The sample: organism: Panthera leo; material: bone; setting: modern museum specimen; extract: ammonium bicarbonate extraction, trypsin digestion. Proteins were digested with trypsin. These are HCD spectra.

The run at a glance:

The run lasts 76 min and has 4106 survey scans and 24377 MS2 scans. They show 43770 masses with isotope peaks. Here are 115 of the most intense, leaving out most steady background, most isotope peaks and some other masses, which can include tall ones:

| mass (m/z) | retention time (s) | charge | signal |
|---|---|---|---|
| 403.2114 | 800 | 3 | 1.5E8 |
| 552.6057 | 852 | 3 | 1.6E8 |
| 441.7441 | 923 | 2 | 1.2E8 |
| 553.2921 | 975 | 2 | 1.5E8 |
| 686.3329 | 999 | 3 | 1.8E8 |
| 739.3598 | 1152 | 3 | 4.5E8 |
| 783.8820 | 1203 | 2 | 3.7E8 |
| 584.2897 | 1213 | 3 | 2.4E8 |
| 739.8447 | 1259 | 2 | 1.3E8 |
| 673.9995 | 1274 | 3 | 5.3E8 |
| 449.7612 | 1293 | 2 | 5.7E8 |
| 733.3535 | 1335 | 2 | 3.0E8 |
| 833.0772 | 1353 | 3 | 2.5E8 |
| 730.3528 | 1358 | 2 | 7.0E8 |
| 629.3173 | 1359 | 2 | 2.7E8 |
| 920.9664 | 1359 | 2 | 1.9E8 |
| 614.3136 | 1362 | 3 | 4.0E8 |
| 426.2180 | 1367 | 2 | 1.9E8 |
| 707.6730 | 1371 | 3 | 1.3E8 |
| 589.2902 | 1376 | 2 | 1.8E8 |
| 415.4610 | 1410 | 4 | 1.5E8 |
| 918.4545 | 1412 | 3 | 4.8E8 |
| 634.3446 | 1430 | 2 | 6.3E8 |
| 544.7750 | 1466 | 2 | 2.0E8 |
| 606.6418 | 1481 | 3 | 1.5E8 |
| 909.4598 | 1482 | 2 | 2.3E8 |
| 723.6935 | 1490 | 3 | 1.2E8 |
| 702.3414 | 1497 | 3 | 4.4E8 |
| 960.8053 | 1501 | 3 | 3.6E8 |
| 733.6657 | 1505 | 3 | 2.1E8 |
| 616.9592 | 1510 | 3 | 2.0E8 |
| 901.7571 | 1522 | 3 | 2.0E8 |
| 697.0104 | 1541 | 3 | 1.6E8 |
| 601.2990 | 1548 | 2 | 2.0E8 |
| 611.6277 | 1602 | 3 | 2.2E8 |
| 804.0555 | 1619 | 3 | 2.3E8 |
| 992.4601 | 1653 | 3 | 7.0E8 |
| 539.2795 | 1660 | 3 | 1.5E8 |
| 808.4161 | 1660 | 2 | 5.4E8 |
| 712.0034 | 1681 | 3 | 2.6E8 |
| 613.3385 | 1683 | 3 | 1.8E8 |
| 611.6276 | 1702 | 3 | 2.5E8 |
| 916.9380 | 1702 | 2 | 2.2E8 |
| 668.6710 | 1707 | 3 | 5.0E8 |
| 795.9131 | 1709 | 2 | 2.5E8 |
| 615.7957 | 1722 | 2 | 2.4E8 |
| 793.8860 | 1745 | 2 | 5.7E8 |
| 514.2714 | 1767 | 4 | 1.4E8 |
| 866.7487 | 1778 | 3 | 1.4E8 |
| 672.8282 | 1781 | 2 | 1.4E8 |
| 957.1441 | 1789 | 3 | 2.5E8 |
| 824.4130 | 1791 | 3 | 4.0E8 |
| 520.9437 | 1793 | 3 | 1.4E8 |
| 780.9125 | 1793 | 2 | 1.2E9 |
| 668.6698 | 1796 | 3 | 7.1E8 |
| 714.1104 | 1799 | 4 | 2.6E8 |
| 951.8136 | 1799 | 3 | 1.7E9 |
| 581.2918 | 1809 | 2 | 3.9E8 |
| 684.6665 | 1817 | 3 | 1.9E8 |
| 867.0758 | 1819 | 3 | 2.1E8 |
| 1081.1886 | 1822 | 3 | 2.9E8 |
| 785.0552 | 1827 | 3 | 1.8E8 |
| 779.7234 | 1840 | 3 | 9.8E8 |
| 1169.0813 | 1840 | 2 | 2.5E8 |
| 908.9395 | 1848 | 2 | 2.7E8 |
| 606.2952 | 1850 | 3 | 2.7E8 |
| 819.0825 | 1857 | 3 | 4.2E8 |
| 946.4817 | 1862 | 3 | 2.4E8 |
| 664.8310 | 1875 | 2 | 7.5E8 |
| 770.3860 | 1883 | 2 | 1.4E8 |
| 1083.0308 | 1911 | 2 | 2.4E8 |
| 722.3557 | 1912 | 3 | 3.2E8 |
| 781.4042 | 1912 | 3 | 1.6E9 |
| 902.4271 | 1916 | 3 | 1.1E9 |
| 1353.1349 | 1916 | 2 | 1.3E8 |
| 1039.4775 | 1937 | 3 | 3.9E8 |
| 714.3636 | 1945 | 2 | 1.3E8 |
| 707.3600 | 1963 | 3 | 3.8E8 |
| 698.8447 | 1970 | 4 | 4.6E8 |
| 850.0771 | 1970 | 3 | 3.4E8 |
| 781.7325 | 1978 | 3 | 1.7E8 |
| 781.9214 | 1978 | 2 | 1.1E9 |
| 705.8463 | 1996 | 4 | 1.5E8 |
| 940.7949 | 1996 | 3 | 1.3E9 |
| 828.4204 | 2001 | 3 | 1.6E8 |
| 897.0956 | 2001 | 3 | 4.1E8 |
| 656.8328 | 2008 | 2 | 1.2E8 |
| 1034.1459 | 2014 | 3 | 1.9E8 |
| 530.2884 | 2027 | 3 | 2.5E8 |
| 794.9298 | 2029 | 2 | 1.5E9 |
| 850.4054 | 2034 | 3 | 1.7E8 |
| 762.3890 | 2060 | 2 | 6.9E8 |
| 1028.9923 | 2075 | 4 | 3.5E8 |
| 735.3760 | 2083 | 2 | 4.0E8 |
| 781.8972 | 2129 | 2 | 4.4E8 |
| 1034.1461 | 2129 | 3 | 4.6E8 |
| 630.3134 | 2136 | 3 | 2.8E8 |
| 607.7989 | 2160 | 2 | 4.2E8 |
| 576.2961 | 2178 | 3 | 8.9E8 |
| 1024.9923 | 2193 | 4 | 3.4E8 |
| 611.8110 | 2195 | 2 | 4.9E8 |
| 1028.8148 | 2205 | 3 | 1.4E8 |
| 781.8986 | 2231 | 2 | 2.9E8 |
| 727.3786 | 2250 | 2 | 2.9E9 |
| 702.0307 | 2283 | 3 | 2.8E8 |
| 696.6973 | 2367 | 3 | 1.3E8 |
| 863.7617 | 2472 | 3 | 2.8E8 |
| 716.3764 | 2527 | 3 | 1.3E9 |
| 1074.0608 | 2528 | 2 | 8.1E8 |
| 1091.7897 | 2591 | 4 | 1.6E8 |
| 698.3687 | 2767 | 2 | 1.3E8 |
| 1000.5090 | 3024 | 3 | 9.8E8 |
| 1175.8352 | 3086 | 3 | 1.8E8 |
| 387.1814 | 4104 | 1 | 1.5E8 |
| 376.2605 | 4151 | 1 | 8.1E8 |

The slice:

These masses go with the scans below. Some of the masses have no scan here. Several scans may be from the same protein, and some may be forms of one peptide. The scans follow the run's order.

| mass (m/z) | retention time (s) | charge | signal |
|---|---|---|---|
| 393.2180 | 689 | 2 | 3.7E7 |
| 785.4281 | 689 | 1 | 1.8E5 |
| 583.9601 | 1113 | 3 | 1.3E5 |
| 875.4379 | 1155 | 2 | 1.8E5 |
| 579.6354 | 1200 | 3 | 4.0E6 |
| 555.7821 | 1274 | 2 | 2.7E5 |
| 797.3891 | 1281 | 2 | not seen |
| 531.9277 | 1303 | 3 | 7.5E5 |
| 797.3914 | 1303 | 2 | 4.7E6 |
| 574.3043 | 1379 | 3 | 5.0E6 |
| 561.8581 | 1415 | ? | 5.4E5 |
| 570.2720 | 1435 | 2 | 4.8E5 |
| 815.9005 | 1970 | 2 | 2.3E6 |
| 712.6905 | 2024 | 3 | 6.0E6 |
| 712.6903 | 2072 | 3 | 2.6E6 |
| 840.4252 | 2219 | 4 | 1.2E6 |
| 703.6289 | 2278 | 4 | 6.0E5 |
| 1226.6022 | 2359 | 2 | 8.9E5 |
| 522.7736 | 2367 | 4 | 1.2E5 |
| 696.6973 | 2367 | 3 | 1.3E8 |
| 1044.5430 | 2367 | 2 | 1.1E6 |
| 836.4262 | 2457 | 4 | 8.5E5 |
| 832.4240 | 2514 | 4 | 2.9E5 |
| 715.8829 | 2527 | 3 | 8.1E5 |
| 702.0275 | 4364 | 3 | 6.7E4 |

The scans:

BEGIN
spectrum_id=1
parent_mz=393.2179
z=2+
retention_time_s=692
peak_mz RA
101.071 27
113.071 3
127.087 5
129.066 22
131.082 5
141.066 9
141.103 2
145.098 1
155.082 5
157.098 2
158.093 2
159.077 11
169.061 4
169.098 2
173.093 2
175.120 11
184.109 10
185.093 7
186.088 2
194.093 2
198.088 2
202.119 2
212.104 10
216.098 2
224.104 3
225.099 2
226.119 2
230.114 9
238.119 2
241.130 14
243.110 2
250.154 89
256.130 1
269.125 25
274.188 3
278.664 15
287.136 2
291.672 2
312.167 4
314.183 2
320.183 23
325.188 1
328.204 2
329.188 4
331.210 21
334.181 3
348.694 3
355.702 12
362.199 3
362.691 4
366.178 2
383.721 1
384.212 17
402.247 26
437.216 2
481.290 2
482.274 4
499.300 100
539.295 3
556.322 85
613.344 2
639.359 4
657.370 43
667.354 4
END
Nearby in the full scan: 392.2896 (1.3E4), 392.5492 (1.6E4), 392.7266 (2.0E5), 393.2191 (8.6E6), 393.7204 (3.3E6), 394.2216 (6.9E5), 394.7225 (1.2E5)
Peaks accounted for: 499.300 -> y5, 250.154 -> y5^2+, 556.322 -> y6, 657.370 -> y7, 101.071 -> a2, 402.247 -> y4, 269.125 -> b4-H2O, 320.183 -> y7-H2O^2+, 129.066 -> b2, 331.210 -> y3, 384.212 -> prec-H2O^2+, 278.664 -> y6^2+, 355.702 -> y8-H2O^2+, 159.077 -> internal TG, 175.120 -> y1, 212.104 -> b3-H2O, 230.114 -> b3, 141.066 -> internal TG-H2O, 155.082 -> internal GP, 131.082 -> internal TG-CO, 127.087 -> internal GP-CO, 329.188 -> y7^2+, 482.274 -> y5-NH3, 639.359 -> y7-H2O, 539.295 -> y6-NH3, 274.188 -> y2, 173.093 -> internal AT, 238.119 -> internal TGP-H2O, 169.098 -> internal PA, 287.136 -> b4, 226.119 -> internal GPA, 366.178 -> b5-H2O, 157.098 -> internal GV, 158.093 -> y1-NH3, 202.119 -> a3, 314.183 -> y3-NH3, 141.103 -> internal PA-CO, 437.216 -> b6-H2O, 325.188 -> internal PAGV, 145.098 -> internal AT-CO, 256.130 -> internal TGP
First choice: GATGPAGVR (confidence 0.99)

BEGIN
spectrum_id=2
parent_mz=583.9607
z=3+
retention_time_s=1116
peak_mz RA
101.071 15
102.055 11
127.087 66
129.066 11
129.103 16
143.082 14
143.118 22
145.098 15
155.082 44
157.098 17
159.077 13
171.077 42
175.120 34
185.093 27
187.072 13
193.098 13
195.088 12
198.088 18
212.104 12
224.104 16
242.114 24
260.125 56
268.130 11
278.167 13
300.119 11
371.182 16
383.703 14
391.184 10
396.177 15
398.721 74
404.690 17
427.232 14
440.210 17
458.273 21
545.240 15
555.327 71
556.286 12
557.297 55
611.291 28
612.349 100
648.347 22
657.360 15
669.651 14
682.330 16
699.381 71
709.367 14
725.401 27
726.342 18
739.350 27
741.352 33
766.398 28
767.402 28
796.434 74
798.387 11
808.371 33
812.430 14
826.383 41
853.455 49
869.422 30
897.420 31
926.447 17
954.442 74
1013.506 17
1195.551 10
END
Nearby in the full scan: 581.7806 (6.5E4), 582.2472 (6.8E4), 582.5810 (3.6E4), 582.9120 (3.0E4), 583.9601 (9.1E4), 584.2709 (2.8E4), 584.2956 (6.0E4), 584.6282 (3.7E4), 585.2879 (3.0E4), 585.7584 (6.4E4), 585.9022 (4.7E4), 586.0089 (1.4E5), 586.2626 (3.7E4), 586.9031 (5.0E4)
Peaks accounted for: 612.349 -> y6, 954.442 -> b11, 398.721 -> y8^2+, 796.434 -> y8, 555.327 -> y5, 699.381 -> y7, 127.087 -> internal GP-CO, 853.455 -> y9, 155.082 -> internal GP, 171.077 -> internal P(+15.99)G, 826.383 -> b9, 175.120 -> y1, 808.371 -> b9-H2O, 897.420 -> b10, 869.422 -> a10, 611.291 -> b6, 739.350 -> b8, 185.093 -> internal PS, 242.114 -> internal GPS, 458.273 -> y4, 157.098 -> internal PS-CO, 440.210 -> b10-H2O^2+, 404.690 -> b9-H2O^2+, 926.447 -> a11, 224.104 -> internal GPS-H2O, 682.330 -> b7, 101.071 -> internal AG-CO, 427.232 -> y9^2+, 143.082 -> internal P(+15.99)G-CO, 187.072 -> internal GE, 159.077 -> internal SA, 278.167 -> y5^2+, 212.104 -> internal PN, 129.066 -> internal AG, 268.130 -> internal GPP(+15.99), 798.387 -> a9, 102.055 -> imm. E, 1195.551 -> b14
First choice: RGPNGEAGSAGPSGPP(+15.99)GLR (confidence 0.70); or something else (confidence 0.30)

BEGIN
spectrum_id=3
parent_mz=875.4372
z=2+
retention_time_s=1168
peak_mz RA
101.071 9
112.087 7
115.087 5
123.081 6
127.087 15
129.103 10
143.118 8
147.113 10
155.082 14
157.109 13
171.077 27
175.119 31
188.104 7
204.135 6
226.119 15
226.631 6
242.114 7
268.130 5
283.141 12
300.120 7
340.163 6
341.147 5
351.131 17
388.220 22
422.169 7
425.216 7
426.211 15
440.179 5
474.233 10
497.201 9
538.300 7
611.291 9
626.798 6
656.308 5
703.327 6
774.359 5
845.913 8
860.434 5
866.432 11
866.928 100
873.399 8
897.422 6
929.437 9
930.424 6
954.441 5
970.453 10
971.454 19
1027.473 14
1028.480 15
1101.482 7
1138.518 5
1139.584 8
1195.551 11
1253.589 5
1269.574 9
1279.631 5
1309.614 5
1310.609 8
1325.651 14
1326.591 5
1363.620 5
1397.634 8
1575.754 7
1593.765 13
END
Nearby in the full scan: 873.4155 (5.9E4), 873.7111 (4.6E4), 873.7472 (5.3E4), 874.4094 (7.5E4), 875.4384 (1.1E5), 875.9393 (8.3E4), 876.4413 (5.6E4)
Peaks accounted for: 866.928 -> prec-NH3^2+, 175.119 -> y1, 226.119 -> internal AGP, 1325.651 -> y15, 1593.765 -> y18, 157.109 -> y1-H2O, 1195.551 -> b14, 866.432 -> prec-H2O^2+, 611.291 -> b6, 1139.584 -> y13, 1575.754 -> b18, 112.087 -> imm. R-NH3, 242.114 -> internal GPS, 538.300 -> y5-NH3, 897.422 -> b10, 703.327 -> b16^2+, 268.130 -> internal GPP(+15.99), 954.441 -> b11, 1138.518 -> b13
First choice: RGPNGEAGSAGPSGPP(+15.99)GLR (confidence 0.70); or something else (confidence 0.30)

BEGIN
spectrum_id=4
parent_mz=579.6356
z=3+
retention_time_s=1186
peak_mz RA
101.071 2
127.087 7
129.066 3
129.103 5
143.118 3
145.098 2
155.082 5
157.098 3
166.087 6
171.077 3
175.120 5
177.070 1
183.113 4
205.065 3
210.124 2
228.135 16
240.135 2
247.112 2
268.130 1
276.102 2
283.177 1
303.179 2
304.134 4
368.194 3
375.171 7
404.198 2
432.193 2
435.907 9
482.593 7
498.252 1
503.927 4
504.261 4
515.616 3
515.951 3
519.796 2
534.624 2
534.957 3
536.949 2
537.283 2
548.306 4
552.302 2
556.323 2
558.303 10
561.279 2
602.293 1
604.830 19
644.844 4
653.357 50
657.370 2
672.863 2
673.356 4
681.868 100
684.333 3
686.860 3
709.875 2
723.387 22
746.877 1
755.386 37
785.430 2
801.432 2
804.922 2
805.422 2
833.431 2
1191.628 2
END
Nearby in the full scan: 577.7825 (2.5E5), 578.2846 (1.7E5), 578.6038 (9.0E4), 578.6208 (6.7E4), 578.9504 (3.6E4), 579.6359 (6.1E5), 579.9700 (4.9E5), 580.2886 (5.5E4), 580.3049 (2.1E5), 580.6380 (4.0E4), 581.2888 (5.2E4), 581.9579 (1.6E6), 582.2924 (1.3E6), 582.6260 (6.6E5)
Against scan 1, the neutral mass is about 951.46 Da heavier. Recurring here: scan 1's y1, y6 and y7. Shifted by that mass, divided by the ion's charge: that scan's y7^2+ to 804.922 (y17^2+ here).
Peaks accounted for: 681.868 -> y15^2+, 653.357 -> y14^2+, 755.386 -> y16^2+, 723.387 -> y16-CH4SO^2+, 604.830 -> y13^2+, 228.135 -> b3, 558.303 -> prec-CH4SO^3+, 375.171 -> b4, 127.087 -> internal GP-CO, 129.103 -> internal GV-CO, 155.082 -> internal GP, 175.120 -> y1, 504.261 -> y16^3+ 13C, 548.306 -> y12^2+, 673.356 -> y15-NH3^2+, 644.844 -> y14-NH3^2+, 503.927 -> y16^3+, 304.134 -> internal GVM(+15.99), 368.194 -> b5-CH4SO, 129.066 -> b2, 171.077 -> internal P(+15.99)G, 157.098 -> internal GV, 205.065 -> internal M(+15.99)G, 519.796 -> y11^2+, 801.432 -> y18-CH4SO^2+, 785.430 -> y9, 537.283 -> y17^3+ 13C, 805.422 -> y17^2+ 13C, 1191.628 -> y13-NH3, 247.112 -> internal VM(+15.99), 404.198 -> a5, 556.323 -> y6, 672.863 -> y15-H2O^2+, 833.431 -> y18^2+, 101.071 -> a2, 432.193 -> b5, 804.922 -> y17^2+, 210.124 -> b3-H2O, 657.370 -> y7, 536.949 -> y17^3+, 268.130 -> internal GPP(+15.99), 177.070 -> internal M(+15.99)G-CO, 746.877 -> y16-NH3^2+
First choice: AGVM(+15.99)GPP(+15.99)GPRGATGPAGVR (confidence 0.90)

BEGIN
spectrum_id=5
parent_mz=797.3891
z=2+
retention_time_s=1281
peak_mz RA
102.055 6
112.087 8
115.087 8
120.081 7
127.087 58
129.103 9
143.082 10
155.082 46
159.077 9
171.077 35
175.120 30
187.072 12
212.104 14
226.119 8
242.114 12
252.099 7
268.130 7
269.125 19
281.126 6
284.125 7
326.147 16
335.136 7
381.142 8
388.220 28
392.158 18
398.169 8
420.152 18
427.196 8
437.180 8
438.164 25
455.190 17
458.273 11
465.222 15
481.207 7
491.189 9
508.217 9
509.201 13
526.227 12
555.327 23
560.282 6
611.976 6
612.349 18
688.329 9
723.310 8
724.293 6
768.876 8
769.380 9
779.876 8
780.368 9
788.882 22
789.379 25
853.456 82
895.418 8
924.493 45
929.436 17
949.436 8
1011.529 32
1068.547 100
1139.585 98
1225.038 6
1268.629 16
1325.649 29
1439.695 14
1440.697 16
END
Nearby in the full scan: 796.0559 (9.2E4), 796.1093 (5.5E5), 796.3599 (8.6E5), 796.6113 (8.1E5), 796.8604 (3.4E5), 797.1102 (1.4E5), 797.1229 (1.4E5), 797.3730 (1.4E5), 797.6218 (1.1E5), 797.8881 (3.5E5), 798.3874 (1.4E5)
Peaks accounted for: 1068.547 -> y12, 1139.585 -> y13, 853.456 -> y9, 127.087 -> a2, 155.082 -> b2, 924.493 -> y10, 171.077 -> internal P(+15.99)G, 1011.529 -> y11, 175.120 -> y1, 1325.649 -> y15, 438.164 -> b5-NH3, 555.327 -> y5, 269.125 -> b3, 612.349 -> y6, 455.190 -> b5, 326.147 -> b4, 1440.697 -> y16 13C, 1268.629 -> y14, 212.104 -> internal PN, 1439.695 -> y16, 509.201 -> b6-NH3, 242.114 -> internal GPS, 526.227 -> b6, 187.072 -> internal GE, 458.273 -> y4, 143.082 -> internal P(+15.99)G-CO, 159.077 -> internal SA, 508.217 -> b6-H2O, 769.380 -> y17^2+ 13C, 427.196 -> a5, 398.169 -> internal PNGE, 437.180 -> b5-H2O, 112.087 -> imm. R-NH3, 226.119 -> internal AGP, 723.310 -> b9-H2O, 768.876 -> y17^2+, 252.099 -> b3-NH3, 268.130 -> internal GPP(+15.99), 102.055 -> imm. E, 724.293 -> b9-NH3
First choice: GPNGEAGSAGPSGPP(+15.99)GLR (confidence 0.70); or something else (confidence 0.30)

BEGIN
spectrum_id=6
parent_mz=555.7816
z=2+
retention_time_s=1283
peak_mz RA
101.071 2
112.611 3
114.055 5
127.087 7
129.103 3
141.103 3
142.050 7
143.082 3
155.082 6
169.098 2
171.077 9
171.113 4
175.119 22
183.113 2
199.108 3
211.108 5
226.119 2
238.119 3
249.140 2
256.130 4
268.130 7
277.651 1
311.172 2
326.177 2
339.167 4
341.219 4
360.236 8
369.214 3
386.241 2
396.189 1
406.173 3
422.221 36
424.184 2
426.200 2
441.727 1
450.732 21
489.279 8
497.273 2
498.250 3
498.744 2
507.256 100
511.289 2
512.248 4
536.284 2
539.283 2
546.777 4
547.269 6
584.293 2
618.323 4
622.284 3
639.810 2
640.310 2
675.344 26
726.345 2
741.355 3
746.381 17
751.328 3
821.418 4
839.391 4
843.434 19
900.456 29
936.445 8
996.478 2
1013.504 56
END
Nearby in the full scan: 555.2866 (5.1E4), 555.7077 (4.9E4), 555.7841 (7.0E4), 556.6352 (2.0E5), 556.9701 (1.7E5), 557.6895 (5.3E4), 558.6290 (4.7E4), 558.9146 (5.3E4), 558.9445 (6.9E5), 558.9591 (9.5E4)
Peaks accounted for: 507.256 -> y10^2+, 1013.504 -> y10, 675.344 -> y6, 175.119 -> y1, 360.236 -> y3, 489.279 -> y4, 936.445 -> b10, 127.087 -> internal PG-CO, 155.082 -> internal PG, 547.269 -> prec-NH3^2+, 339.167 -> internal PGPS, 546.777 -> prec-H2O^2+, 618.323 -> y5, 751.328 -> b8, 622.284 -> b7, 498.250 -> y10-H2O^2+, 996.478 -> y10-NH3, 498.744 -> y10-NH3^2+, 396.189 -> internal PGPSG
First choice: PPGPSGEEGKR (confidence 0.99)

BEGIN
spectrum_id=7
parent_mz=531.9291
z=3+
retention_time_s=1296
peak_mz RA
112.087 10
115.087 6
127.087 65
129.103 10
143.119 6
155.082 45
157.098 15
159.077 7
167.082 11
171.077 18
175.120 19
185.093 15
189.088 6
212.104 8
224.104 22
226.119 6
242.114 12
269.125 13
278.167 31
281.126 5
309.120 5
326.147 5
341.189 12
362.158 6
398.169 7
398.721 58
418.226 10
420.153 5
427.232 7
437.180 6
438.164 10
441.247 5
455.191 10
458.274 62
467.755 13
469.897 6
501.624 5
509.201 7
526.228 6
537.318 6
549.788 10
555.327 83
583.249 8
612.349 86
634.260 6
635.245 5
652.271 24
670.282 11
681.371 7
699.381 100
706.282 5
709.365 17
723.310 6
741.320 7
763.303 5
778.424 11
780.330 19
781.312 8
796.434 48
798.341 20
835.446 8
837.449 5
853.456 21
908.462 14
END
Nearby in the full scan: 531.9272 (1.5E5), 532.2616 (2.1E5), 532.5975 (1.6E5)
Peaks accounted for: 699.381 -> y7, 612.349 -> y6, 555.327 -> y5, 127.087 -> a2, 458.274 -> y4, 398.721 -> y8^2+, 796.434 -> y8, 155.082 -> b2, 278.167 -> y5^2+, 652.271 -> b8-H2O, 224.104 -> internal GPS-H2O, 853.456 -> y9, 798.341 -> b10, 780.330 -> b10-H2O, 175.120 -> y1, 171.077 -> internal P(+15.99)G, 185.093 -> internal PS, 157.098 -> internal PS-CO, 269.125 -> b3, 242.114 -> internal GPS, 341.189 -> y7-H2O^2+, 670.282 -> b8, 167.082 -> internal PS-H2O, 778.424 -> y8-H2O, 112.087 -> imm. R-NH3, 438.164 -> b5-NH3, 455.191 -> b5, 418.226 -> y9-H2O^2+, 781.312 -> b10-NH3, 583.249 -> b7, 835.446 -> y9-H2O, 212.104 -> internal PN, 159.077 -> internal SA, 681.371 -> y7-H2O, 398.169 -> internal PNGE, 427.232 -> y9^2+, 741.320 -> b9, 509.201 -> b6-NH3, 437.180 -> b5-H2O, 723.310 -> b9-H2O, 526.228 -> b6, 226.119 -> internal AGP, 309.120 -> b4-NH3, 441.247 -> y4-NH3, 326.147 -> b4
First choice: GPNGEAGSAGPSGPP(+15.99)GLR (confidence 0.70); or something else (confidence 0.30)

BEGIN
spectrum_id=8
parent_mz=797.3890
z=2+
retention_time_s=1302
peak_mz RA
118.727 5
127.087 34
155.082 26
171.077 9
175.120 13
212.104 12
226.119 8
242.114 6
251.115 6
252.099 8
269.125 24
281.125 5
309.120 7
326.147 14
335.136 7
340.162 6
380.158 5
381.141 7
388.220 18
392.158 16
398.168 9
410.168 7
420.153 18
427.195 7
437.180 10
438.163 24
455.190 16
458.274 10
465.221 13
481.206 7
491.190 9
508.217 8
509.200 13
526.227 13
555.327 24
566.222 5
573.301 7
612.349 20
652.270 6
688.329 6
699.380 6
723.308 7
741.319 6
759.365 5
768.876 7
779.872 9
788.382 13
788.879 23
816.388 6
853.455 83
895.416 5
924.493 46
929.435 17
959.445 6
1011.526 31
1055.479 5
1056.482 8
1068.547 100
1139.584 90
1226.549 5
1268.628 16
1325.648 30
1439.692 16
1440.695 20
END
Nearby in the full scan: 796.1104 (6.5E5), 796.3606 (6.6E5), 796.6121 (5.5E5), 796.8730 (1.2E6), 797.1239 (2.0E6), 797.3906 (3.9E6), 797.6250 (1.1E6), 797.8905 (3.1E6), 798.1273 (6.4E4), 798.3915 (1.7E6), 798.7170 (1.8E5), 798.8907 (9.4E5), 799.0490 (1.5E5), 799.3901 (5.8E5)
Peaks accounted for: 1068.547 -> y12, 1139.584 -> y13, 853.455 -> y9, 924.493 -> y10, 127.087 -> a2, 1011.526 -> y11, 1325.648 -> y15, 155.082 -> b2, 555.327 -> y5, 438.163 -> b5-NH3, 269.125 -> b3, 788.879 -> prec-NH3^2+, 612.349 -> y6, 1440.695 -> y16 13C, 1268.628 -> y14, 1439.692 -> y16, 455.190 -> b5, 326.147 -> b4, 175.120 -> y1, 526.227 -> b6, 509.200 -> b6-NH3, 788.382 -> prec-H2O^2+, 212.104 -> internal PN, 437.180 -> b5-H2O, 458.274 -> y4, 398.168 -> internal PNGE, 171.077 -> internal P(+15.99)G, 252.099 -> b3-NH3, 226.119 -> internal AGP, 508.217 -> b6-H2O, 427.195 -> a5, 768.876 -> y17^2+, 723.308 -> b9-H2O, 309.120 -> b4-NH3, 652.270 -> b8-H2O, 741.319 -> b9, 242.114 -> internal GPS, 699.380 -> y7, 251.115 -> b3-H2O, 566.222 -> b7-NH3
First choice: GPNGEAGSAGPSGPP(+15.99)GLR (confidence 0.70); or something else (confidence 0.30)

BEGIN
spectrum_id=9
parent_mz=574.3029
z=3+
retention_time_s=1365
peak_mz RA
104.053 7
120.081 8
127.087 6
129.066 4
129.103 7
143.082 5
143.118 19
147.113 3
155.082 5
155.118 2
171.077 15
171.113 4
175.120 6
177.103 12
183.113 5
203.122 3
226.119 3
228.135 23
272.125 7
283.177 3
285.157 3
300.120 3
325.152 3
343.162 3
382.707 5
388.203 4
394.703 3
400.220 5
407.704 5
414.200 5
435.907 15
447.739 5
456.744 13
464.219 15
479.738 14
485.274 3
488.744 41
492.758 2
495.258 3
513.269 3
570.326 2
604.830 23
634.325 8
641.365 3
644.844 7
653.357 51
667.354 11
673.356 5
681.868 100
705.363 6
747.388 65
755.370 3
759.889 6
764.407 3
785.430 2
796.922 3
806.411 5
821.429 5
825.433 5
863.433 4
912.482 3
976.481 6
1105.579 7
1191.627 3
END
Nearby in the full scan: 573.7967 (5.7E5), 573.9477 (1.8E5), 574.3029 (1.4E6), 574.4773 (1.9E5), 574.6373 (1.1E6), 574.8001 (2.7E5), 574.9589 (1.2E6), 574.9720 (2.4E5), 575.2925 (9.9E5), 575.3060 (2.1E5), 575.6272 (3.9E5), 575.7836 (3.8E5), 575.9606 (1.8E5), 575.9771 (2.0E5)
Peaks accounted for: 681.868 -> y15^2+, 747.388 -> y16^2+, 653.357 -> y14^2+, 488.744 -> b11-NH3^2+, 228.135 -> b3, 604.830 -> y13^2+, 171.077 -> internal P(+15.99)G, 644.844 -> y14-NH3^2+, 104.053 -> imm. M, 175.120 -> y1, 127.087 -> internal GP-CO, 143.082 -> internal P(+15.99)G-CO, 155.082 -> internal GP, 825.433 -> y18^2+, 673.356 -> y15-NH3^2+, 129.066 -> b2, 325.152 -> internal GPP(+15.99)G, 226.119 -> internal GPA, 1191.627 -> y13-NH3, 796.922 -> y17^2+, 785.430 -> y9
First choice: AGVMGPP(+15.99)GPRGATGPAGVR (confidence 0.30); or something else (confidence 0.70)

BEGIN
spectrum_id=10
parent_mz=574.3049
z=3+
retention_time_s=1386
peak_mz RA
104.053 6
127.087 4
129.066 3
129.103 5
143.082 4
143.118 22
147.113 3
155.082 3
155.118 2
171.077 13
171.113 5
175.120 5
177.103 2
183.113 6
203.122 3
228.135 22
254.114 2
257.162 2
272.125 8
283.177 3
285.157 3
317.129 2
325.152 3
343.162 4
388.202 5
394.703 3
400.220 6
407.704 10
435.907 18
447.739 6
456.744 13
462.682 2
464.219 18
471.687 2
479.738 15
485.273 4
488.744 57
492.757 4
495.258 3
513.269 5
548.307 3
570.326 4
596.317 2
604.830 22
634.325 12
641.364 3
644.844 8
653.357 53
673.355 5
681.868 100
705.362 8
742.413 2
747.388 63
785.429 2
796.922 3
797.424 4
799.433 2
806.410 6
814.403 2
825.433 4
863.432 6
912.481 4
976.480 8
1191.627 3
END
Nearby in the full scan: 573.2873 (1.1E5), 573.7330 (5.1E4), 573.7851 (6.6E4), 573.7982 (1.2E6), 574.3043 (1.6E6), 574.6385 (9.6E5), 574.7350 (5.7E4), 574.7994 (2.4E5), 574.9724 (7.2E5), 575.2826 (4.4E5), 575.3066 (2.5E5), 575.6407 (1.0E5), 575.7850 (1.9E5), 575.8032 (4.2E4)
Compared with scan 4, the neutral mass is about 15.99 Da lighter. The peaks in common include scan 4's b2, b3, y1, y9, y12^2+, y13^2+, y14^2+ and y15^2+. Shifted by that mass, divided by the ion's charge: that scan's y16^2+ to 747.388, y17^2+ to 796.922, y18^2+ to 825.433.
Peaks accounted for: 681.868 -> y15^2+, 747.388 -> y16^2+, 488.744 -> b11-NH3^2+, 653.357 -> y14^2+, 604.830 -> y13^2+, 228.135 -> b3, 171.077 -> internal P(+15.99)G, 644.844 -> y14-NH3^2+, 104.053 -> imm. M, 673.355 -> y15-NH3^2+, 175.120 -> y1, 143.082 -> internal P(+15.99)G-CO, 127.087 -> internal GP-CO, 825.433 -> y18^2+, 797.424 -> y17^2+ 13C, 796.922 -> y17^2+, 155.082 -> internal GP, 325.152 -> internal GPP(+15.99)G, 548.307 -> y12^2+, 1191.627 -> y13-NH3, 129.066 -> b2, 257.162 -> y2-NH3, 785.429 -> y9, 596.317 -> y13-NH3^2+
First choice: AGVMGPP(+15.99)GPRGATGPAGVR (confidence 0.90)

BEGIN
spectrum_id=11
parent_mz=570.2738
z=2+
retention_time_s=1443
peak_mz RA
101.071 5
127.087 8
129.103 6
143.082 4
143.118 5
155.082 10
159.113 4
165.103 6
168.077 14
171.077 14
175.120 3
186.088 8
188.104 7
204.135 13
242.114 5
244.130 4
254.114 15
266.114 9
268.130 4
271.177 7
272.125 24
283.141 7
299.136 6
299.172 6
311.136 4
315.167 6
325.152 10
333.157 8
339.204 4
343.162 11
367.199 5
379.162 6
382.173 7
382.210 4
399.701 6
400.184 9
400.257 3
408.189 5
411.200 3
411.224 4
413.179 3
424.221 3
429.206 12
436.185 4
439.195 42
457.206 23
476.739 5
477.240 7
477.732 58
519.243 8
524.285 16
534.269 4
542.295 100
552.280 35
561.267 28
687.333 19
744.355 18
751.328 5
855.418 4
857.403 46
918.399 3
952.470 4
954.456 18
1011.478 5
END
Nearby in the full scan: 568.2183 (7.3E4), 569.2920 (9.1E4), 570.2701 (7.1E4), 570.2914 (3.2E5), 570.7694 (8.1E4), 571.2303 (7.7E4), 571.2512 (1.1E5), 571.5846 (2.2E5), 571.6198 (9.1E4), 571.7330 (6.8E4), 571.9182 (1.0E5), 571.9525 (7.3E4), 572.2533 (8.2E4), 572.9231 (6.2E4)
Peaks accounted for: 477.732 -> y10^2+, 857.403 -> y9, 561.267 -> prec-H2O^2+, 954.456 -> y10, 168.077 -> b2-H2O, 204.135 -> y2, 429.206 -> y9^2+, 343.162 -> y7-H2O^2+, 266.114 -> b3-NH3, 519.243 -> y5, 186.088 -> b2, 283.141 -> b3, 129.103 -> y1-H2O, 299.136 -> internal GPSG, 315.167 -> y3-H2O, 1011.478 -> y11, 101.071 -> a1, 242.114 -> internal GPS, 534.269 -> b6, 918.399 -> b10-H2O
First choice: QGPPGPSGEEGK (confidence 0.99)

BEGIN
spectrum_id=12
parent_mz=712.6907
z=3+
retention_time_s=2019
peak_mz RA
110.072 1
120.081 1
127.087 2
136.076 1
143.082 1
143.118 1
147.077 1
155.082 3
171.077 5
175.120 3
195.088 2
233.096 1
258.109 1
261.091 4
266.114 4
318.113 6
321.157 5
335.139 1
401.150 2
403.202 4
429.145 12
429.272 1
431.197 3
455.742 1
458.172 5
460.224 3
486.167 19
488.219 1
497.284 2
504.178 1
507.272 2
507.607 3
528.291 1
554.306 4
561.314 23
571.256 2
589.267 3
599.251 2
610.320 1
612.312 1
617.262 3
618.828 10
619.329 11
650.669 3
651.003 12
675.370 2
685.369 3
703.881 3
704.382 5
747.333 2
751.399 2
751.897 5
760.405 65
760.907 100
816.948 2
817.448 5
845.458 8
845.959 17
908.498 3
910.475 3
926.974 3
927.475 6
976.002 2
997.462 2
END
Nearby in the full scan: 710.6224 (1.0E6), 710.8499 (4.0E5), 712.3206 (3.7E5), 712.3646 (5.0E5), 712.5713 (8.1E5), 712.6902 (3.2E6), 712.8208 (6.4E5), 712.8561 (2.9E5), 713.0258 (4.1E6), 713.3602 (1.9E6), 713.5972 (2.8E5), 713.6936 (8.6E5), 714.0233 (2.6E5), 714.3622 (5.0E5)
Peaks accounted for: 760.907 -> y16^2+ 13C, 760.405 -> y16^2+, 561.314 -> y12^2+, 486.167 -> b5-H2O, 429.145 -> b4-H2O, 619.329 -> y13^2+ 13C, 618.828 -> y13^2+, 845.458 -> y18^2+, 318.113 -> internal GP(+15.99)M(+15.99), 704.382 -> y15^2+ 13C, 751.897 -> y16-NH3^2+, 171.077 -> internal GP(+15.99), 261.091 -> internal P(+15.99)M(+15.99), 431.197 -> internal P(+15.99)M(+15.99)GL, 703.881 -> y15^2+, 908.498 -> y10, 589.267 -> a6, 650.669 -> y20^3+, 617.262 -> b6, 155.082 -> internal GP, 175.120 -> y1, 816.948 -> y17^2+, 751.399 -> y16-H2O^2+, 127.087 -> internal GP-CO, 599.251 -> b6-H2O, 675.370 -> y14^2+, 143.082 -> internal GP(+15.99)-CO, 504.178 -> b5, 233.096 -> internal P(+15.99)M(+15.99)-CO, 612.312 -> internal P(+15.99)GIDGR, 528.291 -> y6, 610.320 -> y13-NH3^2+
First choice: EGP(+15.99)M(+15.99)GLP(+15.99)GIDGRP(+15.99)GPIGPAGAR (confidence 0.35); or something else (confidence 0.65)

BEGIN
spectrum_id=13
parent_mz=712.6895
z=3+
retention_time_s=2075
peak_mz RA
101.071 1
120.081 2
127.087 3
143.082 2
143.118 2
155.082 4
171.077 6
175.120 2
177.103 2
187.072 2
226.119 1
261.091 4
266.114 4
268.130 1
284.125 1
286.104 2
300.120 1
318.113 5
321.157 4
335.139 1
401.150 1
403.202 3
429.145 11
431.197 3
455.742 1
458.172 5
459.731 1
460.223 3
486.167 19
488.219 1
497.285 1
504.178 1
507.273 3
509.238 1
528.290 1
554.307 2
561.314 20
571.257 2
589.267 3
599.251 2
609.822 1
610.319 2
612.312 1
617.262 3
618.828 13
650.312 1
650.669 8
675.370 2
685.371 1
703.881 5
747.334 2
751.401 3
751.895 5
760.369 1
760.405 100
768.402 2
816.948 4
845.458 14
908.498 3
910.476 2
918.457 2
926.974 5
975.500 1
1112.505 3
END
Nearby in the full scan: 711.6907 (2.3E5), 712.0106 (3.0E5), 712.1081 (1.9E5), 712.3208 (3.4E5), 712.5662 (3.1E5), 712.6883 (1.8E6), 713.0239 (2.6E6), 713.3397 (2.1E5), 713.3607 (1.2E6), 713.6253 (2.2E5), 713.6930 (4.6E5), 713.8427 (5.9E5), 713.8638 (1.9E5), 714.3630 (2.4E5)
Peaks accounted for: 760.405 -> y16^2+, 561.314 -> y12^2+, 486.167 -> b5-H2O, 845.458 -> y18^2+, 618.828 -> y13^2+, 429.145 -> b4-H2O, 650.669 -> y20^3+, 171.077 -> internal GP(+15.99), 318.113 -> internal GP(+15.99)M(+15.99), 703.881 -> y15^2+, 751.895 -> y16-NH3^2+, 816.948 -> y17^2+, 261.091 -> internal P(+15.99)M(+15.99), 155.082 -> internal GP, 751.401 -> y16-H2O^2+, 908.498 -> y10, 431.197 -> internal P(+15.99)M(+15.99)GL, 589.267 -> a6, 617.262 -> b6, 127.087 -> internal GP-CO, 175.120 -> y1, 675.370 -> y14^2+, 187.072 -> b2, 599.251 -> b6-H2O, 143.082 -> internal GP(+15.99)-CO, 610.319 -> y13-NH3^2+, 300.120 -> b3, 226.119 -> internal GPA, 612.312 -> internal P(+15.99)GIDGR, 975.500 -> y20^2+, 504.178 -> b5, 528.290 -> y6, 268.130 -> internal P(+15.99)GP, 609.822 -> y13-H2O^2+
First choice: EGP(+15.99)M(+15.99)GLP(+15.99)GIDGRP(+15.99)GPIGPAGAR (confidence 0.70); or something else (confidence 0.30)

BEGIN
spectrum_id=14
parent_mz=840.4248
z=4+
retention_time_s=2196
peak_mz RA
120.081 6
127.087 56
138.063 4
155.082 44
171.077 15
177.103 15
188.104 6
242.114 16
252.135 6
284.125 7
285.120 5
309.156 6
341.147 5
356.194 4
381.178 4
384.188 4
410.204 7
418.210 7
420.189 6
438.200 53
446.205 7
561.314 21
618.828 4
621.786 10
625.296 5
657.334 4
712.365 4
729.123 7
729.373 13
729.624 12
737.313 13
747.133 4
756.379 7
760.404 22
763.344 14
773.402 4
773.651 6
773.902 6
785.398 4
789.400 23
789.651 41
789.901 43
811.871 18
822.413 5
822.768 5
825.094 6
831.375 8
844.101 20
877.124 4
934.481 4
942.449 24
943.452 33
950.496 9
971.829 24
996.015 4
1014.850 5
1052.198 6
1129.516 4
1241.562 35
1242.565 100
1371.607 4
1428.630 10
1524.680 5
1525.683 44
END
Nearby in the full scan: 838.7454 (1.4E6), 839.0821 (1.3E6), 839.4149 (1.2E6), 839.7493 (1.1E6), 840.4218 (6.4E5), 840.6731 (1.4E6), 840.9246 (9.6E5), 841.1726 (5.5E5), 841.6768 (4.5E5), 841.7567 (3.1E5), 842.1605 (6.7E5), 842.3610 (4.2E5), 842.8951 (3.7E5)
Peaks accounted for: 789.901 -> y34^4+ 13C2, 789.651 -> y34^4+ 13C, 971.829 -> y31^3+, 789.400 -> y34^4+, 760.404 -> y16^2+, 561.314 -> y12^2+, 844.101 -> y27^3+, 177.103 -> a2, 418.210 -> a5, 446.205 -> b5, 120.081 -> imm. F, 1052.198 -> y34^3+, 825.094 -> y26^3+, 996.015 -> y21^2+, 877.124 -> y28^3+, 618.828 -> y13^2+
First choice: GFP(+15.99)GAP(+15.99)GNVGPAGKEGPM(+15.99)GLP(+15.99)GIDGRP(+15.99)GPIGPAGAR (confidence 0.20); or GFP(+15.99)GAP(+15.99)GNVGPAGKEGP(+15.99)MGLP(+15.99)GIDGRP(+15.99)GPIGPAGAR (confidence 0.10); or something else (confidence 0.70)
These differ only in where the modification sits.

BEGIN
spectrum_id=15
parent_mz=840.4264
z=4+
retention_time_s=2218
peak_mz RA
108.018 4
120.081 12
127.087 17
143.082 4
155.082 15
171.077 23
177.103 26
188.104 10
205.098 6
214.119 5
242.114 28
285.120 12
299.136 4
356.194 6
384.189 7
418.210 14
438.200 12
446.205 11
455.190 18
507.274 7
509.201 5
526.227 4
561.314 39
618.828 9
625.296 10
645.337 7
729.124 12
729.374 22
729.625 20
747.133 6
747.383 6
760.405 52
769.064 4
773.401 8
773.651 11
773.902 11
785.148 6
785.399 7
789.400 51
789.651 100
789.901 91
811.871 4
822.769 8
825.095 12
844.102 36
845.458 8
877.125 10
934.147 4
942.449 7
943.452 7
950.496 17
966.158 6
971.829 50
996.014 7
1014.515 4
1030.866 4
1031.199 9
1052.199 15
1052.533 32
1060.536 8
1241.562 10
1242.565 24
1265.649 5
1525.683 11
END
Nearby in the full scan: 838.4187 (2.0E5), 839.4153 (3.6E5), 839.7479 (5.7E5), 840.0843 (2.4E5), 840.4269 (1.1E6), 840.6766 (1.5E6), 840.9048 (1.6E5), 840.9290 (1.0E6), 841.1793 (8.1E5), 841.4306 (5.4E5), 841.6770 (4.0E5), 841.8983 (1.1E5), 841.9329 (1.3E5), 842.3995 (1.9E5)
Peaks accounted for: 789.651 -> y34^4+ 13C, 789.901 -> y34^4+ 13C2, 760.405 -> y16^2+, 789.400 -> y34^4+, 971.829 -> y31^3+, 561.314 -> y12^2+, 844.102 -> y27^3+, 1052.533 -> y34^3+ 13C, 242.114 -> internal P(+15.99)GA, 177.103 -> a2, 1052.199 -> y34^3+, 418.210 -> a5, 285.120 -> internal P(+15.99)GN, 825.095 -> y26^3+, 120.081 -> imm. F, 446.205 -> b5, 877.125 -> y28^3+, 618.828 -> y13^2+, 1060.536 -> y22^2+, 845.458 -> y18^2+, 507.274 -> y16^3+, 384.189 -> internal P(+15.99)GNV, 645.337 -> y20^3+, 996.014 -> y21^2+, 205.098 -> b2, 1265.649 -> y27^2+, 769.064 -> y24^3+, 526.227 -> internal P(+15.99)GAP(+15.99)GN, 934.147 -> y30^3+, 1014.515 -> y33^3+, 299.136 -> internal GAP(+15.99)G
First choice: GFP(+15.99)GAP(+15.99)GNVGPAGKEGPM(+15.99)GLP(+15.99)GIDGRP(+15.99)GPIGPAGAR (confidence 0.20); or GFP(+15.99)GAP(+15.99)GNVGPAGKEGP(+15.99)MGLP(+15.99)GIDGRP(+15.99)GPIGPAGAR (confidence 0.10); or something else (confidence 0.70)
These differ only in where the modification sits.

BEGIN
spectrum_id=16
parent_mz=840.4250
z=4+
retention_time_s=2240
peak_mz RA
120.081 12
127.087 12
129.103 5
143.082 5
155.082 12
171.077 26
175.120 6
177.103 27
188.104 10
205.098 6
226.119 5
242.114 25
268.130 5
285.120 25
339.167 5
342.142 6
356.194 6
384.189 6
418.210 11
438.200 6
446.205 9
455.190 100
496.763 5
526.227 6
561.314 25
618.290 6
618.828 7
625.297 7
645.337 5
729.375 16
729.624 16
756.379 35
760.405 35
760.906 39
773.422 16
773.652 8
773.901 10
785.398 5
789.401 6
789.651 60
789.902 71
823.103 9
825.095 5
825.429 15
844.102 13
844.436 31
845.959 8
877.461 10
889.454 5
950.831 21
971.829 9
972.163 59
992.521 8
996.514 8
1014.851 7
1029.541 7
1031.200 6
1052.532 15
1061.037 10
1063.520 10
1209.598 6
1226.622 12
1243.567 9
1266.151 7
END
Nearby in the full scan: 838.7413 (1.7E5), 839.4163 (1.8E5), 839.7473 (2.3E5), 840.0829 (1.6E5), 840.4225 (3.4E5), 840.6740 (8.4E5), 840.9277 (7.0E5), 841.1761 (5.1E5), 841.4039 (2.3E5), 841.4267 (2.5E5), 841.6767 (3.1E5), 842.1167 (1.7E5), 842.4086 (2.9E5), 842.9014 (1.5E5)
Peaks accounted for: 760.906 -> y16^2+ 13C, 760.405 -> y16^2+, 844.436 -> y27^3+ 13C, 177.103 -> a2, 561.314 -> y12^2+, 1052.532 -> y22^2+, 844.102 -> y27^3+, 120.081 -> imm. F, 418.210 -> a5, 971.829 -> y31^3+, 446.205 -> b5, 618.828 -> y13^2+, 789.401 -> y34^4+, 175.120 -> y1, 205.098 -> b2, 825.095 -> y26^3+
First choice: GFP(+15.99)GAP(+15.99)GNVGP(+15.99)AGKEGPMGLP(+15.99)GIDGRP(+15.99)GPIGPAGAR (confidence 0.30); or something else (confidence 0.70)

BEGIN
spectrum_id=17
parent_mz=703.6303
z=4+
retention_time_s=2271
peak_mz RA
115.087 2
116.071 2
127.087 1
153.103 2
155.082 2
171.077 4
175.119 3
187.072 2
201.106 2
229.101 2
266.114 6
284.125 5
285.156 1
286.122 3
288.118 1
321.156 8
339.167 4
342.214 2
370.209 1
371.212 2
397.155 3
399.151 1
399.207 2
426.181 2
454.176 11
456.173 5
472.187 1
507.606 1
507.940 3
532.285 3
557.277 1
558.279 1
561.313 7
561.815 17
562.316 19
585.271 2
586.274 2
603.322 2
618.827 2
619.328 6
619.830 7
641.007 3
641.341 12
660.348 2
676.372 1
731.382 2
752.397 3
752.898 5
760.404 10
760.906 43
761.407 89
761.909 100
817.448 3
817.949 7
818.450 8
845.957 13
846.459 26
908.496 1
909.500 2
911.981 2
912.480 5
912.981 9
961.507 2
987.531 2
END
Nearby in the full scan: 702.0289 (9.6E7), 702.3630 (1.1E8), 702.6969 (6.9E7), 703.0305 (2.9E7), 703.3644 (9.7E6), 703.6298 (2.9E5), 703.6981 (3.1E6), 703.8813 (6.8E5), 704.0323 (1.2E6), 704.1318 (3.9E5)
Peaks accounted for: 845.957 -> y19^2+, 175.119 -> y1, 532.285 -> y6, 987.531 -> y22^2+, 731.382 -> y9, 909.500 -> y11-H2O, 342.214 -> a5, 603.322 -> y7, 370.209 -> b5
First choice: GAAGLP(+15.99)GVAGAP(+15.99)GLP(+15.99)GPRGIP(+15.99)GPVGAAGATGAR (confidence 0.30); or something else (confidence 0.70)

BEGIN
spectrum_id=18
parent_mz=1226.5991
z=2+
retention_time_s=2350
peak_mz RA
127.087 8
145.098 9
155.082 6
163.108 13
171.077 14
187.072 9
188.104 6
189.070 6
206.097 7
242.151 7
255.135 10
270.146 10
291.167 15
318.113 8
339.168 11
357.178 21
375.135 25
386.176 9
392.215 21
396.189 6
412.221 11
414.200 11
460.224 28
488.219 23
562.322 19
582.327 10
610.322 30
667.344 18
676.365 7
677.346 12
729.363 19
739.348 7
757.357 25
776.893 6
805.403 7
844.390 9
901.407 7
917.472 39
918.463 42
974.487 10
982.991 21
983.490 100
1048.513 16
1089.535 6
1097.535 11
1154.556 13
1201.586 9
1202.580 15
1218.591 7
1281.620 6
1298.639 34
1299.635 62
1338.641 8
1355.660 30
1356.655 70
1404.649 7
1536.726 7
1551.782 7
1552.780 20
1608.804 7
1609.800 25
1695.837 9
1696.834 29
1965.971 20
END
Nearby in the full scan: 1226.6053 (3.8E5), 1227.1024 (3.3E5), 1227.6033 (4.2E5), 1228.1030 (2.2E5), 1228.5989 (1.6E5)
Peaks accounted for: no ion series assigned
First choice: unidentified

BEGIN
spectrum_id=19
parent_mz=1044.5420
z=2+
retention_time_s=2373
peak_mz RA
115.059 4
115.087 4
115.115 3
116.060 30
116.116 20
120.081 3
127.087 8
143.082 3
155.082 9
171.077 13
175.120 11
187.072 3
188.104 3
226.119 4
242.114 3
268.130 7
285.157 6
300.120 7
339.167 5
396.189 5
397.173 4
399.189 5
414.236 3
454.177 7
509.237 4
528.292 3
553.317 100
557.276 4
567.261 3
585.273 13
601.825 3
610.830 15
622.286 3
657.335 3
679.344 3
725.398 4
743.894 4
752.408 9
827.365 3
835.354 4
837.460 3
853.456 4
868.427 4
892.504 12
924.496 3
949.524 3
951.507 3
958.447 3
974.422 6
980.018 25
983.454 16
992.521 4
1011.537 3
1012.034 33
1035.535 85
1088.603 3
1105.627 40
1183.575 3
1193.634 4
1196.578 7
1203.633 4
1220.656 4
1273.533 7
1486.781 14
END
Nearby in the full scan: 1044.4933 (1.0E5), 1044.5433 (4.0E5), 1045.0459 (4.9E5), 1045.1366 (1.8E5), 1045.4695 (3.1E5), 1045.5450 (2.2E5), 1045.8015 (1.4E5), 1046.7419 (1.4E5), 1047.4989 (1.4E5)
Peaks accounted for: 553.317 -> y12^2+, 1035.535 -> prec-H2O^2+, 1105.627 -> y12, 980.018 -> y21^2+, 983.454 -> b10, 610.830 -> y13^2+, 1486.781 -> y16-NH3, 171.077 -> internal P(+15.99)G, 585.273 -> b6, 892.504 -> y10, 175.120 -> y1, 752.408 -> y16^2+, 155.082 -> internal GP, 127.087 -> internal GP-CO, 454.177 -> b5-H2O, 1196.578 -> b12, 399.189 -> internal P(+15.99)GID, 1203.633 -> y13-NH3, 1220.656 -> y13, 743.894 -> y16-NH3^2+, 557.276 -> a6, 226.119 -> internal GPA, 868.427 -> b9, 1088.603 -> y12-NH3, 528.292 -> y6, 567.261 -> b6-H2O, 837.460 -> y18^2+, 951.507 -> y20^2+, 143.082 -> internal P(+15.99)G-CO, 187.072 -> b2, 601.825 -> y13-H2O^2+
First choice: EGPMGLP(+15.99)GIDGRPGPIGPAGAR (confidence 0.90)

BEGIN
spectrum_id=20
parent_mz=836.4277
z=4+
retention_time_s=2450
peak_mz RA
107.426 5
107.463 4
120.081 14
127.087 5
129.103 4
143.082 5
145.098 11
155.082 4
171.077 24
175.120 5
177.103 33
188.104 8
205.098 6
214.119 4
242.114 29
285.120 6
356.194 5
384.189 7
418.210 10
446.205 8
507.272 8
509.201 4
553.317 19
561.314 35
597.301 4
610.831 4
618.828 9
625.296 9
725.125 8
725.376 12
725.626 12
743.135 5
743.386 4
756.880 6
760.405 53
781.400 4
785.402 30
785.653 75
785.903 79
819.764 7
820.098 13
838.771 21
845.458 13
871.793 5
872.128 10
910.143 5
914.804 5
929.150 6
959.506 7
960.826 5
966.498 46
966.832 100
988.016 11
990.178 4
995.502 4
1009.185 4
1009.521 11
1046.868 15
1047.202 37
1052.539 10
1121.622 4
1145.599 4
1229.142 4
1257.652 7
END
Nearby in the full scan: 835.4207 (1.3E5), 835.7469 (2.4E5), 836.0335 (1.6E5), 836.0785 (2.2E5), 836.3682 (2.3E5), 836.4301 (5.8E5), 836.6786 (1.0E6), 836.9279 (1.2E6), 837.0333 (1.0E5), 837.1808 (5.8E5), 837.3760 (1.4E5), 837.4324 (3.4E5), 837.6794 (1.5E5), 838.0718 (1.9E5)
Peaks accounted for: 966.832 -> y31^3+ 13C, 785.903 -> y34^4+ 13C2, 785.653 -> y34^4+ 13C, 760.405 -> y16^2+, 966.498 -> y31^3+, 1047.202 -> y34^3+ 13C, 561.314 -> y12^2+, 177.103 -> a2, 785.402 -> y34^4+, 242.114 -> internal P(+15.99)GA, 838.771 -> y27^3+, 1046.868 -> y34^3+, 120.081 -> imm. F, 845.458 -> y18^2+, 820.098 -> y26^3+ 13C, 1009.521 -> y33^3+ 13C, 988.016 -> y21^2+, 418.210 -> a5, 1052.539 -> y22^2+, 872.128 -> y28^3+ 13C, 618.828 -> y13^2+, 446.205 -> b5, 507.272 -> y16^3+, 384.189 -> internal P(+15.99)GNV, 959.506 -> y20^2+, 819.764 -> y26^3+, 1257.652 -> y27^2+, 205.098 -> b2, 285.120 -> internal P(+15.99)GN, 871.793 -> y28^3+, 175.120 -> y1, 1009.185 -> y33^3+, 1229.142 -> y26^2+, 1121.622 -> y12, 990.178 -> y32^3+
First choice: GFP(+15.99)GAP(+15.99)GNVGPAGKEGPMGLP(+15.99)GIDGRP(+15.99)GPIGPAGAR (confidence 0.35); or something else (confidence 0.65)

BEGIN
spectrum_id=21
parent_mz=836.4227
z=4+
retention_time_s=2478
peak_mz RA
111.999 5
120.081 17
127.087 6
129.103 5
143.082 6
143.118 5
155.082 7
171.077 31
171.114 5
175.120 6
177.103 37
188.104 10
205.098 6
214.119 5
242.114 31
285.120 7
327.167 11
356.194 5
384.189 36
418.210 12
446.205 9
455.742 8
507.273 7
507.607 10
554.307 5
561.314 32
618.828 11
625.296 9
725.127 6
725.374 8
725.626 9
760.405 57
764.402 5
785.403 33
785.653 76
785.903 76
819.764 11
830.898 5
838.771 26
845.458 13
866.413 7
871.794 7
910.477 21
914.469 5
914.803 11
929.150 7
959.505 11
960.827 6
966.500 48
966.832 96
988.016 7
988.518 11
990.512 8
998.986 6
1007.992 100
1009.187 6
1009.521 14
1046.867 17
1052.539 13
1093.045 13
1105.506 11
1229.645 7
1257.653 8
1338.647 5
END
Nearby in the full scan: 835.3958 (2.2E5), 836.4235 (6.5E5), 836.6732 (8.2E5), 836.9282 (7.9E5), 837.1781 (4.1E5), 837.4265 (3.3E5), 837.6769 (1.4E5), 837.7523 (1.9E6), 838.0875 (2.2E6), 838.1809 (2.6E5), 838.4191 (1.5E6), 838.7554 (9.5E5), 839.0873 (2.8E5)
Peaks accounted for: 966.832 -> y31^3+ 13C, 785.903 -> y34^4+ 13C2, 785.653 -> y34^4+ 13C, 760.405 -> y16^2+, 966.500 -> y31^3+, 177.103 -> a2, 384.189 -> internal P(+15.99)GNV, 785.403 -> y34^4+, 561.314 -> y12^2+, 242.114 -> internal P(+15.99)GA, 838.771 -> y27^3+, 1046.867 -> y34^3+, 120.081 -> imm. F, 1009.521 -> y33^3+ 13C, 1052.539 -> y22^2+, 845.458 -> y18^2+, 418.210 -> a5, 618.828 -> y13^2+, 988.518 -> y21^2+ 13C, 959.505 -> y20^2+, 819.764 -> y26^3+, 507.607 -> y16^3+ 13C, 446.205 -> b5, 1257.653 -> y27^2+, 871.794 -> y28^3+, 285.120 -> internal P(+15.99)GN, 507.273 -> y16^3+, 988.016 -> y21^2+, 205.098 -> b2, 175.120 -> y1, 1009.187 -> y33^3+
First choice: GFP(+15.99)GAP(+15.99)GNVGPAGKEGPMGLP(+15.99)GIDGRP(+15.99)GPIGPAGAR (confidence 0.35); or something else (confidence 0.65)

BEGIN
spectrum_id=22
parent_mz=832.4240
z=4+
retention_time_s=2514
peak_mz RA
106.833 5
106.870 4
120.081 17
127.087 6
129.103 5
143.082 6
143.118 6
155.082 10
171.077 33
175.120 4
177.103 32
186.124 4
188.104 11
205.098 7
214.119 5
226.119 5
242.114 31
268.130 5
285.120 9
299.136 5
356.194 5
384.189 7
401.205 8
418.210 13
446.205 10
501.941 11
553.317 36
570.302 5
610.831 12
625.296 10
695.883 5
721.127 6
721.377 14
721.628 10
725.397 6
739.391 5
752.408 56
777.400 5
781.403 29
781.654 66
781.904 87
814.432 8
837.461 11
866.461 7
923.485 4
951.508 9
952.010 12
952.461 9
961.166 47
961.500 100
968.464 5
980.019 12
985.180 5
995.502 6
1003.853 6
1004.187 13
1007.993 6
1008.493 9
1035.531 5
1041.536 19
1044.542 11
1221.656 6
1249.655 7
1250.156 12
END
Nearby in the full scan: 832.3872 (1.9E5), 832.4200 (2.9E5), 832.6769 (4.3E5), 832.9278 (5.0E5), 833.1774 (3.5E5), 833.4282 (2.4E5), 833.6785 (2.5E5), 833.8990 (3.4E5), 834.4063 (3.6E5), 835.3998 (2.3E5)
Peaks accounted for: 961.500 -> y31^3+ 13C, 781.904 -> y34^4+ 13C2, 781.654 -> y34^4+ 13C, 752.408 -> y16^2+, 961.166 -> y31^3+, 553.317 -> y12^2+, 177.103 -> a2, 242.114 -> internal P(+15.99)GA, 781.403 -> y34^4+, 1041.536 -> y34^3+, 120.081 -> imm. F, 1004.187 -> y33^3+ 13C, 418.210 -> a5, 1250.156 -> y27^2+ 13C, 952.010 -> y20^2+ 13C, 980.019 -> y21^2+, 610.831 -> y13^2+, 501.941 -> y16^3+, 837.461 -> y18^2+, 1044.542 -> y22^2+, 446.205 -> b5, 285.120 -> internal P(+15.99)GN, 951.508 -> y20^2+, 814.432 -> y26^3+, 384.189 -> internal P(+15.99)GNV, 205.098 -> b2, 866.461 -> y28^3+, 1249.655 -> y27^2+, 1003.853 -> y33^3+, 299.136 -> internal GAP(+15.99)G, 1035.531 -> y22-H2O^2+, 226.119 -> internal GPA, 695.883 -> y15^2+, 739.391 -> y23^3+, 923.485 -> y30^3+, 175.120 -> y1
First choice: GFP(+15.99)GAP(+15.99)GNVGPAGKEGPMGLP(+15.99)GIDGRPGPIGPAGAR (confidence 0.35); or something else (confidence 0.65)

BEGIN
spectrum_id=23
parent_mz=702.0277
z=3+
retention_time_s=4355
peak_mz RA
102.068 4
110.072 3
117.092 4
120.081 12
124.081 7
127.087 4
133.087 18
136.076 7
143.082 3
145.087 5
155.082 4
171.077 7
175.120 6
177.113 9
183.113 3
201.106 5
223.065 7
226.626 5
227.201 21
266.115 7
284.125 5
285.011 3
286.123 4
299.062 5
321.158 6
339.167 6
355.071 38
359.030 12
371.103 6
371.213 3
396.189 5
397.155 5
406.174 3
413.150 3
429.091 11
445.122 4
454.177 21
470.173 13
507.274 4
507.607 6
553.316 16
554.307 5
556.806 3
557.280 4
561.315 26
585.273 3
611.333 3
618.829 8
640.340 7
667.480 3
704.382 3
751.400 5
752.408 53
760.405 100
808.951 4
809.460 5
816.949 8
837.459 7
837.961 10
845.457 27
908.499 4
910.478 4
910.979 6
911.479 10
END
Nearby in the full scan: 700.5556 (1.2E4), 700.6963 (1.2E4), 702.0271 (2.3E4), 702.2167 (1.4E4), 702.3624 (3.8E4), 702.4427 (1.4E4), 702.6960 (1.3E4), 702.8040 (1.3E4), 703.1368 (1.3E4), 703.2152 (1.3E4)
Peaks accounted for: 760.405 -> y16^2+, 845.457 -> y18^2+, 561.315 -> y12^2+, 454.177 -> b5-H2O, 911.479 -> y19^2+ 13C, 618.829 -> y13^2+, 816.949 -> y17^2+, 266.115 -> b3-H2O, 910.979 -> y19^2+, 175.120 -> y1, 751.400 -> y16-H2O^2+, 397.155 -> b4-H2O, 284.125 -> b3, 557.280 -> a6, 286.123 -> internal GPM, 908.499 -> y10, 585.273 -> b6
First choice: EGPMGLP(+15.99)GIDGRP(+15.99)GPIGPAGAR (confidence 0.35); or something else (confidence 0.65)

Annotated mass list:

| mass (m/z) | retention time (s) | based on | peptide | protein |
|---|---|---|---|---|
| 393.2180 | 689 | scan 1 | GATGPAGVR | COL1A2 |
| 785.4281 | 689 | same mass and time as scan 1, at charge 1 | GATGPAGVR | COL1A2 |
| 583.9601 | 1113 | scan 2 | RGPNGEAGSAGPSGPP(+15.99)GLR (uncertain) | COL1A2, if the peptide is right |
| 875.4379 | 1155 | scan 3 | RGPNGEAGSAGPSGPP(+15.99)GLR (uncertain) | COL1A2, if the peptide is right |
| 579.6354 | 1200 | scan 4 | AGVM(+15.99)GPP(+15.99)GPRGATGPAGVR | COL1A2 |
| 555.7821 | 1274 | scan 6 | PPGPSGEEGKR | COL1A2 |
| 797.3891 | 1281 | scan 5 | GPNGEAGSAGPSGPP(+15.99)GLR (uncertain) | COL1A2, if the peptide is right |
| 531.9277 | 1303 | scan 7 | GPNGEAGSAGPSGPP(+15.99)GLR (uncertain) | COL1A2, if the peptide is right |
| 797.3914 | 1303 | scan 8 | GPNGEAGSAGPSGPP(+15.99)GLR (uncertain) | COL1A2, if the peptide is right |
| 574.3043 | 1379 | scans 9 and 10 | AGVMGPP(+15.99)GPRGATGPAGVR | COL1A2 |
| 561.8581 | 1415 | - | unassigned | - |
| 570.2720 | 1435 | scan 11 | QGPPGPSGEEGK | COL1A2 |
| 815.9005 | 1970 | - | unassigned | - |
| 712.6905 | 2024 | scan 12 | EGP(+15.99)M(+15.99)GLP(+15.99)GIDGRP(+15.99)GPIGPAGAR (only a guess) | COL1A2, if the peptide is right |
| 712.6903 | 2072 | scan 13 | EGP(+15.99)M(+15.99)GLP(+15.99)GIDGRP(+15.99)GPIGPAGAR (uncertain) | COL1A2, if the peptide is right |
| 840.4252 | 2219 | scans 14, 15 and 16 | GFP(+15.99)GAP(+15.99)GNVGP(+15.99)AGKEGPMGLP(+15.99)GIDGRP(+15.99)GPIGPAGAR (only a guess) | COL1A2, if the peptide is right |
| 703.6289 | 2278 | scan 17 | GAAGLP(+15.99)GVAGAP(+15.99)GLP(+15.99)GPRGIP(+15.99)GPVGAAGATGAR (only a guess) | COL1A2, if the peptide is right |
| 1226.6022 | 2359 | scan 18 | unassigned | - |
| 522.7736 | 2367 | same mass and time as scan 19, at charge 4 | EGPMGLP(+15.99)GIDGRPGPIGPAGAR | COL1A2 |
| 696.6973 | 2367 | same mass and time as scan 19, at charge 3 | EGPMGLP(+15.99)GIDGRPGPIGPAGAR | COL1A2 |
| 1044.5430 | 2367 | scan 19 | EGPMGLP(+15.99)GIDGRPGPIGPAGAR | COL1A2 |
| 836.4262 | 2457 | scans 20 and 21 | GFP(+15.99)GAP(+15.99)GNVGPAGKEGPMGLP(+15.99)GIDGRP(+15.99)GPIGPAGAR (only a guess) | COL1A2, if the peptide is right |
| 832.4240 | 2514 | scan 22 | GFP(+15.99)GAP(+15.99)GNVGPAGKEGPMGLP(+15.99)GIDGRPGPIGPAGAR (only a guess) | COL1A2, if the peptide is right |
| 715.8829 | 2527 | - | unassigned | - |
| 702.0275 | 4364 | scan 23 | EGPMGLP(+15.99)GIDGRP(+15.99)GPIGPAGAR (only a guess) | COL1A2, if the peptide is right |

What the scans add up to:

- Scans 1, 4, 6, 10, 11 and 19: 5 peptides of Collagen type I alpha 2 chain (COL1A2, A0A8C8XMR9, Panthera leo). These scans cover residues 370-382, 415-433 and 466-487 of its 1367 residues. Scans 2, 3, 5, 7, 8, 9, 12, 13, 14, 15, 16, 17, 20, 21, 22 and 23 may belong here too.